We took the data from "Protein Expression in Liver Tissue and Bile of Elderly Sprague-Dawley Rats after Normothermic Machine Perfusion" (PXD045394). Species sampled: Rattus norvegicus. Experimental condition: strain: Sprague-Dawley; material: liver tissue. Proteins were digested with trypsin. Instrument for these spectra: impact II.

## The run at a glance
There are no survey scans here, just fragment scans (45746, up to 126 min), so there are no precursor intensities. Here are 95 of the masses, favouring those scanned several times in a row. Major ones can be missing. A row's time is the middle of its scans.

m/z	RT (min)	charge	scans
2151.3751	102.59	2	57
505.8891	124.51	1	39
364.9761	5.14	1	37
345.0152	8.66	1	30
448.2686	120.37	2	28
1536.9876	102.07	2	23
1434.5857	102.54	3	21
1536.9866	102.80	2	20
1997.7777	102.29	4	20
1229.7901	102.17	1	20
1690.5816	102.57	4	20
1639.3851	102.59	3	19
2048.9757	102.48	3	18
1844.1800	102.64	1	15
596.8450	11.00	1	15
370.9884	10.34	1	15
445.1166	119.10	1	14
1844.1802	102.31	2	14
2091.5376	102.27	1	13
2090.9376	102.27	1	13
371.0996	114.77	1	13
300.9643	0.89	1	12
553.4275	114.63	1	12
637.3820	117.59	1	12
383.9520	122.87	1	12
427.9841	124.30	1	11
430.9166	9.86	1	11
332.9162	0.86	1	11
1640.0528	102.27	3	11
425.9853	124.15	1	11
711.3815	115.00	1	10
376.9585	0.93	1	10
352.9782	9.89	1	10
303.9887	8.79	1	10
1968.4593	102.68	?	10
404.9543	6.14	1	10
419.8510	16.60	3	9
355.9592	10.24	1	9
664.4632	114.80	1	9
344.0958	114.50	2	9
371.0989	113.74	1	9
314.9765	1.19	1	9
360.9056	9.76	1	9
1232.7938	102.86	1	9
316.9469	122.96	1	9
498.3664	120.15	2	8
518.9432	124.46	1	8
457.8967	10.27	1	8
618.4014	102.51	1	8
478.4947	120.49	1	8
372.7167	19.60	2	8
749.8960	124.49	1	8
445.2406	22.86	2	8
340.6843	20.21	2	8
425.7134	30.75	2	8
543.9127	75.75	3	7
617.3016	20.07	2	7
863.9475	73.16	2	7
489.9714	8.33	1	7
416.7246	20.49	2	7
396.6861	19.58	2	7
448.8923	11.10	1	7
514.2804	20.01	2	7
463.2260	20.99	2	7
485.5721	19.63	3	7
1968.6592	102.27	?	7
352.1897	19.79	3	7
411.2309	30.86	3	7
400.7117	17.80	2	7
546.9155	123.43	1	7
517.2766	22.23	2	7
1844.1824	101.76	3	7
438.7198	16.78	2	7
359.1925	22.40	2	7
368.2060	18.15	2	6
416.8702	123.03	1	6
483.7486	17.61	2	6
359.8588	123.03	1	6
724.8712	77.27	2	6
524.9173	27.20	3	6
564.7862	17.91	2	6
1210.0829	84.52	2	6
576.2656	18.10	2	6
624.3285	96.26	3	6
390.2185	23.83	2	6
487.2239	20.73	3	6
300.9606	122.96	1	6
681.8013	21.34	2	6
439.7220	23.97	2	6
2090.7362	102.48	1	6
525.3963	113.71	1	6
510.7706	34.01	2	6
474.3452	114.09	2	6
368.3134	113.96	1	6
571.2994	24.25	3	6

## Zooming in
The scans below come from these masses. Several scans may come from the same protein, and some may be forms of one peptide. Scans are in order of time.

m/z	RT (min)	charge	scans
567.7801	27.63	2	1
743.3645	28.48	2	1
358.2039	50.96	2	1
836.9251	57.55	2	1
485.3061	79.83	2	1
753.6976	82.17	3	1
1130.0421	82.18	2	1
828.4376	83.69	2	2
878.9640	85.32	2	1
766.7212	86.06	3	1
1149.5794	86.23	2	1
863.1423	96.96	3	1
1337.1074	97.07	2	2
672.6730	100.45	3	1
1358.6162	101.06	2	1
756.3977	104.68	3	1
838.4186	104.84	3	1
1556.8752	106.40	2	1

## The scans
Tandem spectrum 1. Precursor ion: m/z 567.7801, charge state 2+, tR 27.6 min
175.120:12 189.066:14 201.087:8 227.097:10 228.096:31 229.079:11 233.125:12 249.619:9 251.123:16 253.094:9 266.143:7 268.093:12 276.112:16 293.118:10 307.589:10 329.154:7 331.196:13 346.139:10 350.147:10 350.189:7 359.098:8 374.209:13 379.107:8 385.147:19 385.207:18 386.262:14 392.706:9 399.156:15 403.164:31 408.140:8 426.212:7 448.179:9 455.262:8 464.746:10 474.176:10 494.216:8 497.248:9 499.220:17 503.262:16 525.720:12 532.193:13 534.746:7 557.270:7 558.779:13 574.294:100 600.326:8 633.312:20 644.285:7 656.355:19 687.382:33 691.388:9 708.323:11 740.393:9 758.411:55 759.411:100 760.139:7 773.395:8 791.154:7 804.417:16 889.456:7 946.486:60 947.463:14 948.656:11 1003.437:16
What it could be:
  TSGMALAEQAR 0.99
Source protein: Glycerate kinase (Glyctk, Q0VGK3)
Ion assignments: y1 (175.120); y3 (374.209); y4 (503.262); y5 (574.294); y6 (687.382); y7 (758.411); y8 (889.456); y9 (946.486); b5 (448.179); y5-NH3 (557.270); y7-H2O (740.393); y9-H2O(2+) (464.746); b3-H2O (228.096); p-H2O(2+) (558.779); internal ALAE (385.207)

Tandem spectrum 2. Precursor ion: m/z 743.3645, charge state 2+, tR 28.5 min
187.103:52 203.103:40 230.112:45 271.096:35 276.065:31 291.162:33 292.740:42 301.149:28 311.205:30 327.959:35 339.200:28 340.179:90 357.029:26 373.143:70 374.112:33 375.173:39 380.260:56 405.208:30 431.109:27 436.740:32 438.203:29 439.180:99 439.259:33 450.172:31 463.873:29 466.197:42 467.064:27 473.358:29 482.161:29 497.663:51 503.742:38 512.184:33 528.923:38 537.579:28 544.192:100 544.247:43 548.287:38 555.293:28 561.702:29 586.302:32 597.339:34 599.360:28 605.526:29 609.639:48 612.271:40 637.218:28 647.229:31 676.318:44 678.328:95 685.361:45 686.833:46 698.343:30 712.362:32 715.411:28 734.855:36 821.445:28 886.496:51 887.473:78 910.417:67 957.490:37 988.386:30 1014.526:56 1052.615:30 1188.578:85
What it could be:
  QEDVGAPLEQSGQK 0.90
Source protein: Epidermal growth factor receptor kinase substrate 8-like protein 2 (Eps8l2_predicted, A6HXU8)
Ion assignments: y6 (676.318); y9 (957.490); y10 (1014.526); b3 (373.143); y11-H2O(2+) (548.287); a2 (230.112); p-NH3(2+) (734.855)

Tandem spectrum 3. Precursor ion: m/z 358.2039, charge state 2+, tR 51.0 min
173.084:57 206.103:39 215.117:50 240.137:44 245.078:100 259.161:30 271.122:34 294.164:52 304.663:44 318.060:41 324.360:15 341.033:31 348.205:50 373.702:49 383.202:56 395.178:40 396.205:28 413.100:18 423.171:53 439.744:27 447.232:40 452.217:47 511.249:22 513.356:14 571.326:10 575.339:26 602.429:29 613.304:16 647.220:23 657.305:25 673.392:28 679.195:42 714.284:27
What it could be:
  AAPTEVK 0.60
  none of these 0.40
Source protein: Isoform 2 of Neurofascin (Nfasc, P97685-2) (or a close relative), if the peptide is right
Ion assignments: b3 (240.137); b5-H2O (452.217)

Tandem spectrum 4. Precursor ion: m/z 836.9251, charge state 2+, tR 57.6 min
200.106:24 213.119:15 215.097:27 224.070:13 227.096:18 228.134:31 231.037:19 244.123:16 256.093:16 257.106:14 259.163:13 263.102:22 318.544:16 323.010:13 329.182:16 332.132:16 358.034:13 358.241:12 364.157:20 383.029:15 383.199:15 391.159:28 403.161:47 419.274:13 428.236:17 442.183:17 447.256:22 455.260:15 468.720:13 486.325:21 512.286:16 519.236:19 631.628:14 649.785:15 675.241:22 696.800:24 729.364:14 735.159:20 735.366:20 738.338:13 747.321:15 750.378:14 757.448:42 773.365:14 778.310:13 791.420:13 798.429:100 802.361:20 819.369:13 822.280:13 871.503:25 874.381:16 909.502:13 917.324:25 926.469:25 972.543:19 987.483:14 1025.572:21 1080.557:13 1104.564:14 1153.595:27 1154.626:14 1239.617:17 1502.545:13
What it could be:
  FDSAVGAVQPGPMLQR 0.60
  none of these 0.40
Source protein: Glycerate kinase (Glyctk, Q0VGK3), if the peptide is right
Ion assignments: y7 (798.429); y9 (1025.572); y11 (1153.595); b2 (263.102); b4-H2O (403.161); b8-H2O (729.364)

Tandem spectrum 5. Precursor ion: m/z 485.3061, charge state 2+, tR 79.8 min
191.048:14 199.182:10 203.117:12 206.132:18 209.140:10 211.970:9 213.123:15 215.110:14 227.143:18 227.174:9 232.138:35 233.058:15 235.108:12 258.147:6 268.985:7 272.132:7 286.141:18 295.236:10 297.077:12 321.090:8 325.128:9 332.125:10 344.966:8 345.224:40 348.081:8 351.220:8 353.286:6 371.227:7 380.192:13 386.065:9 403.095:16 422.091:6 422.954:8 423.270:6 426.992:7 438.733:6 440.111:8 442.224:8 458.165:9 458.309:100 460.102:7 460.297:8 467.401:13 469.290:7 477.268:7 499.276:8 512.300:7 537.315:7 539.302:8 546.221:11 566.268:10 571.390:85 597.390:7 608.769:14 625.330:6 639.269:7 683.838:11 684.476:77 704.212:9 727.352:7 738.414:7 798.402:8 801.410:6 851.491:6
What it could be:
  DGILLLIGR 0.99
Source protein: Cullin-4A (Cul4a, B2RYJ3)
Ion assignments: y2 (232.138); y3 (345.224); y4 (458.309); y5 (571.390); y6 (684.476); b3 (286.141); b5 (512.300); y2-NH3 (215.110); a3 (258.147); internal IL-CO (199.182); internal IL (227.174)

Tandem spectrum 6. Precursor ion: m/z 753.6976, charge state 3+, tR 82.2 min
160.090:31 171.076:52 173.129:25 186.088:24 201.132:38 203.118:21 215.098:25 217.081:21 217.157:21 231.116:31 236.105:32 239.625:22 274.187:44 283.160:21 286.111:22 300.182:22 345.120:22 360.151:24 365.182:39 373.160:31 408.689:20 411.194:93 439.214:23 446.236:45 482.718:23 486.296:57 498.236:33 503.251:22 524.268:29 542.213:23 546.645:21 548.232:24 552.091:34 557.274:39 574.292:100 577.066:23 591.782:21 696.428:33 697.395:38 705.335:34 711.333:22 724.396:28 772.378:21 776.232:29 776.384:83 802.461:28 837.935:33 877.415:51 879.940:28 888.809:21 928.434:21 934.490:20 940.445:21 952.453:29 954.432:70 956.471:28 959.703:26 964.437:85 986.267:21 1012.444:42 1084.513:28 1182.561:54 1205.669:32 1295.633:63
What it could be:
  [-17.0265]-QAEVLGYHAMVLSTAMQGDVR 0.99
Source protein: Glycerate kinase (Glyctk, Q0VGK3)
Ion assignments: y2 (274.187); y4 (446.236); y5 (574.292); y6 (705.335); y7 (776.384); y8 (877.415); y8(2+) (439.214); y9 (964.437); b4 (411.194); b5 (524.268); b9 (952.453); b11 (1182.561); b11(2+) (591.782); b12 (1295.633); y5-NH3 (557.274)

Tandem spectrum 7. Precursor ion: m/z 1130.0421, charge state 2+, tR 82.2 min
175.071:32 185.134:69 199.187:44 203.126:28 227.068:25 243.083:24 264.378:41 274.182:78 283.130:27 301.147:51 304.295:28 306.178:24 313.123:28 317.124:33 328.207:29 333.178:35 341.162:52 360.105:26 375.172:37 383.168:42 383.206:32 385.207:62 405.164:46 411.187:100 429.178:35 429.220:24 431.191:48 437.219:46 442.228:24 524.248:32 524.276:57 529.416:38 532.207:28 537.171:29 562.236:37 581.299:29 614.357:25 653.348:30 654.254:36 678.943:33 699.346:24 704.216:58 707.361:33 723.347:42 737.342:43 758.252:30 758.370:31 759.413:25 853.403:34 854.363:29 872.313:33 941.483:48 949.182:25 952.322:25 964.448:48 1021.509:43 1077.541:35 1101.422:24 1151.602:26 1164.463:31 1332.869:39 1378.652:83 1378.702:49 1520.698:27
Same neutral mass as scan 6, in a different charge state and at about the same time. The peaks in common include that scan's b4, b5 and y9.
What it could be:
  [-17.0265]-QAEVLGYHAMVLSTAMQGDVR 0.90
Source protein: Glycerate kinase (Glyctk, Q0VGK3)
Ion assignments: y9 (964.448); y10 (1077.541); y13 (1378.702); y14(2+) (758.370); b4 (411.187); b5 (524.276); b6 (581.299)

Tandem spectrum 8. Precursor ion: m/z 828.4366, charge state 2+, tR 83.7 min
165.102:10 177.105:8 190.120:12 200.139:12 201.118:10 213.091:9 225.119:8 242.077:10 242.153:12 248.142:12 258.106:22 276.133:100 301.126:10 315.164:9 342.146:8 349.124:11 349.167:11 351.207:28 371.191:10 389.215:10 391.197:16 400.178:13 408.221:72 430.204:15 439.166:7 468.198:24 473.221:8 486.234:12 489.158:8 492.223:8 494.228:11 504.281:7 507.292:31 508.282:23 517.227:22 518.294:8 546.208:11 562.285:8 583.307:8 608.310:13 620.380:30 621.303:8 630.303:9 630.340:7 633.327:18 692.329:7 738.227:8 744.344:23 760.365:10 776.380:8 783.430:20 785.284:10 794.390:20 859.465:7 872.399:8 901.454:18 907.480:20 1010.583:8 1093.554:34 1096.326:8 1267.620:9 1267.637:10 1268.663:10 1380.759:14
What it could be:
  FQLQENLYLVGFGK 0.99
Source protein: Glycerate kinase (Glyctk, Q0VGK3)
Ion assignments: y3 (351.207); y4 (408.221); y5 (507.292); y6 (620.380); y7 (783.430); y9 (1010.583); y12 (1380.759); b2 (276.133); b3 (389.215); b6 (760.365); y4-NH3 (391.197); a2 (248.142); internal LQE (371.191); internal NLYL (504.281)

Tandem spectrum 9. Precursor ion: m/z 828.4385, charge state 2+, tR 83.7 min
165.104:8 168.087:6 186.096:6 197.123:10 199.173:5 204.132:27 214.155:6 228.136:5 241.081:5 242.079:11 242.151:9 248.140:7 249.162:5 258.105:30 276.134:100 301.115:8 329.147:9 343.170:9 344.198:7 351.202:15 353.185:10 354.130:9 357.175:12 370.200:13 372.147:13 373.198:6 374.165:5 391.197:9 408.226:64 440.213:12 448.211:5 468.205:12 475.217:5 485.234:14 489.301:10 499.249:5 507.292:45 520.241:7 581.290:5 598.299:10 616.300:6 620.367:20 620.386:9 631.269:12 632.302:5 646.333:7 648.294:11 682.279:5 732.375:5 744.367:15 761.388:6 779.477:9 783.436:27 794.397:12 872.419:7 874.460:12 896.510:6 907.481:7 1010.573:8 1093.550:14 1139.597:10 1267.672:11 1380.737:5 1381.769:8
Same precursor as scan 8 and at about the same time. Recurring here: that scan's b2, y3, y4, y5, y6, y7, y9 and y12.
What it could be:
  FQLQENLYLVGFGK 0.99
Source protein: Glycerate kinase (Glyctk, Q0VGK3)
Ion assignments: y2 (204.132); y3 (351.202); y4 (408.226); y5 (507.292); y6 (620.386); y7 (783.436); y8 (896.510); y9 (1010.573); y10 (1139.597); y11 (1267.672); y12 (1380.737); b2 (276.134); y4-NH3 (391.197); a2 (248.140); internal QL-CO (214.155); internal NL (228.136); internal QL (242.151); internal ENL (357.175); internal LQEN (485.234); internal QLQE (499.249); internal ENLY (520.241)

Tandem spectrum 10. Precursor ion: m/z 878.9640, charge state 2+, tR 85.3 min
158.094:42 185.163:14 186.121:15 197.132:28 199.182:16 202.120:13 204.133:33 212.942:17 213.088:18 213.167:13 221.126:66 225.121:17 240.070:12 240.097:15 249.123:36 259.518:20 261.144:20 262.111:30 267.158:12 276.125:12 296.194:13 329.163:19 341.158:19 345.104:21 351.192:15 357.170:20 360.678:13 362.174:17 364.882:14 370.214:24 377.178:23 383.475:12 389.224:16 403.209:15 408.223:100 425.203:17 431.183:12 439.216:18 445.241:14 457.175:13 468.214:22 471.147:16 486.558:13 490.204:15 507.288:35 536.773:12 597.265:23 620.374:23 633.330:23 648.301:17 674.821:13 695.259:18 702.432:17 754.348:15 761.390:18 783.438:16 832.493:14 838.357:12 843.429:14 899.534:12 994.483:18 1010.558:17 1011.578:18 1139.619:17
Compared with scan 9, the neutral mass is about 101.05 Da heavier. Shared peaks include that scan's y2, y4, y5, y6, y7, y9 and y10. Shifted by that mass: that scan's b2 to 377.178 (b3 here).
What it could be:
  TFQLQENLYLVGFGK 0.99
Source protein: Glycerate kinase (Glyctk, Q0VGK3)
Ion assignments: y2 (204.133); y4 (408.223); y5 (507.288); y6 (620.374); y7 (783.438); y9 (1010.558); y10 (1139.619); b2 (249.123); b3 (377.178); y2-H2O (186.121); a2 (221.126)

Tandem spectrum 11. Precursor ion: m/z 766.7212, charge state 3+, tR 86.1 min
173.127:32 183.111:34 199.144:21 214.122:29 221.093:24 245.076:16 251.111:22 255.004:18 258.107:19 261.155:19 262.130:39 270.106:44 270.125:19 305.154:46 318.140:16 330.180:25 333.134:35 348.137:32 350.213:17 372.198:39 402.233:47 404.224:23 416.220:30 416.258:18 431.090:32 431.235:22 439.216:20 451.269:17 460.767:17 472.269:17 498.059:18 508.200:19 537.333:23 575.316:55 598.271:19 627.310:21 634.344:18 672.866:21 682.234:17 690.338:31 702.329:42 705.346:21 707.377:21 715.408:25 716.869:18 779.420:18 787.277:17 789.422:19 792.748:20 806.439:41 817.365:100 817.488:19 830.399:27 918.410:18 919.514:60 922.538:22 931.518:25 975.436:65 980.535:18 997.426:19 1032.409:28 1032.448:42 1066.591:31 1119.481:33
What it could be:
  QPLGPVDVLFLSGGTDGQDGPTK 0.99
Source protein: Glycerate kinase (Glyctk, Q0VGK3)
Ion assignments: y4 (402.233); y7 (702.329); y8 (817.365); y9 (918.410); y10 (975.436); y11 (1032.448); y12 (1119.481); y14(2+) (690.338); b7 (707.377); b8 (806.439); b9 (919.514); b10 (1066.591); y6-H2O (627.310); b6-NH3 (575.316); b8-NH3 (789.422); internal DGP (270.106)

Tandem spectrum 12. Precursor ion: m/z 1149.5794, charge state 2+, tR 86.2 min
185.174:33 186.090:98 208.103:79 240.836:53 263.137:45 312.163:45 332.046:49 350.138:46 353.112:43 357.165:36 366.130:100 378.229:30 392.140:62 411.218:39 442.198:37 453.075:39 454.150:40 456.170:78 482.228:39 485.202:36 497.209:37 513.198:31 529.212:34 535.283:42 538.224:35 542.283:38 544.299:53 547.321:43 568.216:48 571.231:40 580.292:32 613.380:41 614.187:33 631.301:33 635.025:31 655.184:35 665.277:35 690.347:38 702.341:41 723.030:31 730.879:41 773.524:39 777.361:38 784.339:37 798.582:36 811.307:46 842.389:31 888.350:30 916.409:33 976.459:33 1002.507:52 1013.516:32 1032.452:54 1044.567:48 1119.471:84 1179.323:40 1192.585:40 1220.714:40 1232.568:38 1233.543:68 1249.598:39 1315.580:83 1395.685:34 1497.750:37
Same neutral mass as scan 11, at another charge and at about the same time. The peaks in common include that scan's y7, y11 and y12.
What it could be:
  QPLGPVDVLFLSGGTDGQDGPTK 0.60
  none of these 0.40
Source protein: Glycerate kinase (Glyctk, Q0VGK3), if the peptide is right
Ion assignments: y7 (702.341); y11 (1032.452); y12 (1119.471); y13 (1232.568); b7-NH3 (690.347)

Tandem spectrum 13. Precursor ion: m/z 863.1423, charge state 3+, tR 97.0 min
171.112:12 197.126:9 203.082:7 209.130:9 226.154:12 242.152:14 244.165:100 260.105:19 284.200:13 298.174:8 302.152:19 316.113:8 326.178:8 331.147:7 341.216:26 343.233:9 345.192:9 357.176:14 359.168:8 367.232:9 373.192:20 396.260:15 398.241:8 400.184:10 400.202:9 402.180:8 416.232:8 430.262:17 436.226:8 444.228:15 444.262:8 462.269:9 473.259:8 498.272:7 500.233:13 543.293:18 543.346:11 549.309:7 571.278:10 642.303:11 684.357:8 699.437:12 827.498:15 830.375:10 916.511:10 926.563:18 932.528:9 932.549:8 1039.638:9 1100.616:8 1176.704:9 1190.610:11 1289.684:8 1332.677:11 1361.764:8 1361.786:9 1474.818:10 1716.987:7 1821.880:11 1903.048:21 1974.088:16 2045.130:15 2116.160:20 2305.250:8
What it could be:
  AVLGMAAAADELLGQHLVQGVISVPK 0.99
Source protein: Glycerate kinase (Glyctk, Q0VGK3)
Ion assignments: y2 (244.165); y3 (343.233); y4 (430.262); y5 (543.346); y7 (699.437); y8 (827.498); y9 (926.563); y10 (1039.638); y11 (1176.704); y13 (1361.786); y16 (1716.987); y17(2+) (916.511); y18 (1903.048); y19 (1974.088); y20 (2045.130); y21 (2116.160); b2 (171.112); b3 (284.200); b4 (341.216); b6 (543.293); y2-H2O (226.154); internal VP (197.126); internal MA (203.082); internal GMA (260.105); internal LGM (302.152); internal ADE (316.113); internal LVQG (398.241); internal LGQH (436.226)

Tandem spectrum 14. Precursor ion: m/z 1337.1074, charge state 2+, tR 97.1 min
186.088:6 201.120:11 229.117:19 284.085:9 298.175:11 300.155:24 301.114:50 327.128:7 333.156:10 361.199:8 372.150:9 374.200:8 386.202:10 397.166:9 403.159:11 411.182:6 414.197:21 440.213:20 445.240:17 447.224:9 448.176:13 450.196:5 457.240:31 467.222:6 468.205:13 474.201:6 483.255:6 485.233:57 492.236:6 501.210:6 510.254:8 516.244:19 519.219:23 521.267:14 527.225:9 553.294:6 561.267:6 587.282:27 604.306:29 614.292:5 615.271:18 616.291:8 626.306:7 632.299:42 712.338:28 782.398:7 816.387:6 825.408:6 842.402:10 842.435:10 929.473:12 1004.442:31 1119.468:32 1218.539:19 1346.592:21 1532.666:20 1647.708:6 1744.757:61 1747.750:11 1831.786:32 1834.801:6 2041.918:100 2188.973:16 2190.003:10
What it could be:
  GQDLAFPLSPDWQVDYESYTWR 0.98
Source protein: Elongation factor 1-gamma (Eef1g, Q68FR6)
Ion assignments: y2 (361.199); y5 (712.338); y7 (1004.442); y8 (1119.468); y9 (1218.539); y10 (1346.592); y11 (1532.666); y12 (1647.708); y13 (1744.757); y14 (1831.786); y16 (2041.918); y17 (2188.973); b2 (186.088); b3 (301.114); b4 (414.197); b5 (485.233); b6 (632.299); b8 (842.435); b9 (929.473); b3-NH3 (284.085); b4-NH3 (397.166); b5-H2O (467.222); b5-NH3 (468.205); b6-H2O (614.292); b6-NH3 (615.271); b8-NH3 (825.408); a4 (386.202); a5 (457.240); a6 (604.306); internal LS (201.120); internal DL (229.117); internal PLS (298.175); internal DLA (300.155); internal FPLS (445.240); internal DLAF (447.224); internal PLSPD (510.254); internal PDWQ (527.225)

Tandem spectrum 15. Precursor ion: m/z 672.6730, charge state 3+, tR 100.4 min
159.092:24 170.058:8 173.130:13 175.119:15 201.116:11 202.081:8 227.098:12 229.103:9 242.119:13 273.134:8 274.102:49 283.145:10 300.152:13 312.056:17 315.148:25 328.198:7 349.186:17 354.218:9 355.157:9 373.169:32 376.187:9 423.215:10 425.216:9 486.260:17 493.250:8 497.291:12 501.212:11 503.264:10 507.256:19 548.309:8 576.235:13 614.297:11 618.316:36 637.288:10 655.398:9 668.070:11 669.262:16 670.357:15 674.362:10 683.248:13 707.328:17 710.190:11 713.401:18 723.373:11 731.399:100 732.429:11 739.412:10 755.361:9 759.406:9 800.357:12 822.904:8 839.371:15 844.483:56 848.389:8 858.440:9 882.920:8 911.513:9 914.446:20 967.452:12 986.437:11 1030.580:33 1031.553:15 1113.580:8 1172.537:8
What it could be:
  GDTVIEGWQWLINDTLR 0.99
Source protein: Tubulin-specific chaperone D (Tbcd, A0A8I5ZJB6)
Ion assignments: y1 (175.119); y5 (618.316); y6 (731.399); y7 (844.483); y8 (1030.580); b3 (274.102); b4 (373.169); b5 (486.260); b10 (1172.537); y6-H2O (713.401); b4-H2O (355.157); internal IEG (300.152); imm W (159.092)

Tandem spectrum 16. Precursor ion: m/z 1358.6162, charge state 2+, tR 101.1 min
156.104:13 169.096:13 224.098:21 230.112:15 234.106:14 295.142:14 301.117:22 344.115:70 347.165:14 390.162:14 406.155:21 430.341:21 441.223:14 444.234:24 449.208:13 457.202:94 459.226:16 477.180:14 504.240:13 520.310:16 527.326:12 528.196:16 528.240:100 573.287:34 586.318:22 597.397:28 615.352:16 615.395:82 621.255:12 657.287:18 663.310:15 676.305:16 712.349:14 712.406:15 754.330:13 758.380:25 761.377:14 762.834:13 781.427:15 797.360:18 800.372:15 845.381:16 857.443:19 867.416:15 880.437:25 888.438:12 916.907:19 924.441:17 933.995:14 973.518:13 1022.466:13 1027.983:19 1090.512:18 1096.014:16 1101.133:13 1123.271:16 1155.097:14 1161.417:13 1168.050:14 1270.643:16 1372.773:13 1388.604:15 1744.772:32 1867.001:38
What it could be:
  [+43.0058]-GQDLAFPLSPDWQVDYESYTWR 0.35
  none of these 0.65
Source protein: Elongation factor 1-gamma (Eef1g, Q68FR6), if the peptide is right
Ion assignments: y5 (712.349); y13 (1744.772); b3 (344.115); b4 (457.202); b5 (528.240); y3-H2O (444.234); b6-H2O (657.287)

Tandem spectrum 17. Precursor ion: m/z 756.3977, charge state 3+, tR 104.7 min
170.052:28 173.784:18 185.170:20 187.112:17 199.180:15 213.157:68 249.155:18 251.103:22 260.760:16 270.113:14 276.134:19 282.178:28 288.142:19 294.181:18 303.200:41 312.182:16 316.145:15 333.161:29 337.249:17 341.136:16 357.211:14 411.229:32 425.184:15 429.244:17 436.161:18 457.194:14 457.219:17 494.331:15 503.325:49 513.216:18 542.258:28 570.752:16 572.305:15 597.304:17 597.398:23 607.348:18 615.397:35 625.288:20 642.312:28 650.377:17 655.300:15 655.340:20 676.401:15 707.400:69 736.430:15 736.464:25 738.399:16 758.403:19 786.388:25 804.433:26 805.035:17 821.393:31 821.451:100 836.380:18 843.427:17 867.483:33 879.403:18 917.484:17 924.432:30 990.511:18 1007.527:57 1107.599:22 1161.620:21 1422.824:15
What it could be:
  LVLPALEMMYVWNGFSIVGK 0.99
Source protein: Tetratricopeptide repeat protein 39B (Ttc39b, D3ZC96)
Ion assignments: y3 (303.200); y5 (503.325); y6 (650.377); y7 (707.400); y8 (821.451); y8(2+) (411.229); y9 (1007.527); b2 (213.157); b5 (494.331); b7 (736.464); b10 (1161.620); y8-NH3 (804.433); y9-NH3 (990.511); internal LPA (282.178); internal SIVG (357.211); internal VWNG (457.219); internal PALEM (542.258)

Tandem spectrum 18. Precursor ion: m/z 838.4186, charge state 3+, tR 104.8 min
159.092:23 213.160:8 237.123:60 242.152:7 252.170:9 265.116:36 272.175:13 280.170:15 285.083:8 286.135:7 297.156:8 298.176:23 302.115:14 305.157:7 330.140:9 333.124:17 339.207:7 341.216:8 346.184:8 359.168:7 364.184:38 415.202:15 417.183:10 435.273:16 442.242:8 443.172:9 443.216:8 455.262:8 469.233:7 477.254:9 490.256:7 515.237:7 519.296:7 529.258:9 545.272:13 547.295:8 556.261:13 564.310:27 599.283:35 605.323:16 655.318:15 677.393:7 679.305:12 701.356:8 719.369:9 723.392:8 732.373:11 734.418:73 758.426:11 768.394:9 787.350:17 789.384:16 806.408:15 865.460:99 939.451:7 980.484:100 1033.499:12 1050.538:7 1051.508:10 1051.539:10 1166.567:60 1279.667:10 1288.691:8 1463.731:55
What it could be:
  TYVLQNSMLPSIWDMGLELFR 0.99
Source protein: Cullin-4A (Cul4a, B2RYJ3)
Ion assignments: y3 (435.273); y4 (564.310); y5 (677.393); y5(2+) (339.207); y6 (734.418); y7 (865.460); y8 (980.484); y9 (1166.567); y10 (1279.667); y12 (1463.731); y12(2+) (732.373); b2 (265.116); b3 (364.184); b5 (605.323); b6 (719.369); b7 (806.408); b9 (1050.538); y2-NH3 (305.157); y4-NH3 (547.295); b6-H2O (701.356); b7-NH3 (789.384); b9-NH3 (1033.499); a2 (237.123); internal VL (213.160); internal LPS (298.176); internal WD (302.115); internal QNS (330.140); internal NSM (333.124); internal VLQ (341.216); internal VLQN (455.262); internal PSIWD (599.283); imm W (159.092)

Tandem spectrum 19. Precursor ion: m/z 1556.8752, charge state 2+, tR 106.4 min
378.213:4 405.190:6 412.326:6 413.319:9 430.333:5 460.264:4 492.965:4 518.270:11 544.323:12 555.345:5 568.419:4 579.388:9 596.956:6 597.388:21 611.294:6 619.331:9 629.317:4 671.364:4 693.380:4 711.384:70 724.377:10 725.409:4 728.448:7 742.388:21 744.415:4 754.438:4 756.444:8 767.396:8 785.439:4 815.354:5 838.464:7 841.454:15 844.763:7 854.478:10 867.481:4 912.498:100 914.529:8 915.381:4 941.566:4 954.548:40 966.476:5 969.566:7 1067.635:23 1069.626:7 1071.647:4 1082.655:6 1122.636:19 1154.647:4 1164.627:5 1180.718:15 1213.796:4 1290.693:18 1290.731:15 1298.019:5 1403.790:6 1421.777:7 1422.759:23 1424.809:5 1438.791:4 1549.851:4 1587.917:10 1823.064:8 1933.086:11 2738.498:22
What it could be:
  LTADDLLLVLISGGGSALLPAPIPPVTLEEK 0.90
Source protein: Glycerate kinase (Glyctk, Q0VGK3)
Ion assignments: y5 (619.331); y8 (912.498); y10 (1122.636); y12 (1290.731); y13 (1403.790); y15 (1587.917); y20 (1933.086); b6 (629.317); b7 (742.388); b9 (954.548); b10 (1067.635); b11 (1180.718); b15 (1438.791); b19 (1823.064); y19-H2O(2+) (914.529); b6-H2O (611.294); b7-H2O (724.377)

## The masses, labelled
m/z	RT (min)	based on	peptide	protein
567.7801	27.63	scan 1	TSGMALAEQAR	Glyctk
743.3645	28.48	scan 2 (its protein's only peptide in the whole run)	QEDVGAPLEQSGQK	Epidermal growth factor receptor kinase substrate 8-like protein 2 (A6HXU8) (rests on one peptide)
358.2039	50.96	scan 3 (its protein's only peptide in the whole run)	AAPTEVK (uncertain)	Nfasc (or a close relative), if the peptide is right (rests on one peptide)
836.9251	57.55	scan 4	FDSAVGAVQPGPMLQR (uncertain)	Glyctk, if the peptide is right
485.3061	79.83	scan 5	DGILLLIGR	Cul4a
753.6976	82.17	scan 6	[-17.0265]-QAEVLGYHAMVLSTAMQGDVR	Glyctk
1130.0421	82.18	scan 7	[-17.0265]-QAEVLGYHAMVLSTAMQGDVR	Glyctk
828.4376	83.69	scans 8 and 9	FQLQENLYLVGFGK	Glyctk
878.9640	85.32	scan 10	TFQLQENLYLVGFGK	Glyctk
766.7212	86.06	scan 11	QPLGPVDVLFLSGGTDGQDGPTK	Glyctk
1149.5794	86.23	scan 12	QPLGPVDVLFLSGGTDGQDGPTK (uncertain)	Glyctk, if the peptide is right
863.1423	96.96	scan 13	AVLGMAAAADELLGQHLVQGVISVPK	Glyctk
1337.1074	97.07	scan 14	GQDLAFPLSPDWQVDYESYTWR	Eef1g
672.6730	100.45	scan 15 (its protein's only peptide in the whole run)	GDTVIEGWQWLINDTLR	Tbcd (rests on one peptide)
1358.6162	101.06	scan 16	[+43.0058]-GQDLAFPLSPDWQVDYESYTWR (only a guess)	Eef1g, if the peptide is right
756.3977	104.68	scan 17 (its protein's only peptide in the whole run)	LVLPALEMMYVWNGFSIVGK	Ttc39b (rests on one peptide)
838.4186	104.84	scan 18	TYVLQNSMLPSIWDMGLELFR	Cul4a
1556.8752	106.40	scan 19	LTADDLLLVLISGGGSALLPAPIPPVTLEEK	Glyctk

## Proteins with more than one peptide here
- Scans 1, 6, 7, 8, 9, 10, 11, 13 and 19: 7 peptides of Glycerate kinase (Glyctk, Q0VGK3). These scans cover residues 29-39, 74-114, 165-195, 322-342 and 437-459 of its 523 residues. Scans 4 and 12 may belong here too.
- Scans 5 and 18: 2 peptides of Cullin-4A (Cul4a, B2RYJ3). These scans cover residues 159-179 and 194-202 of its 759 residues.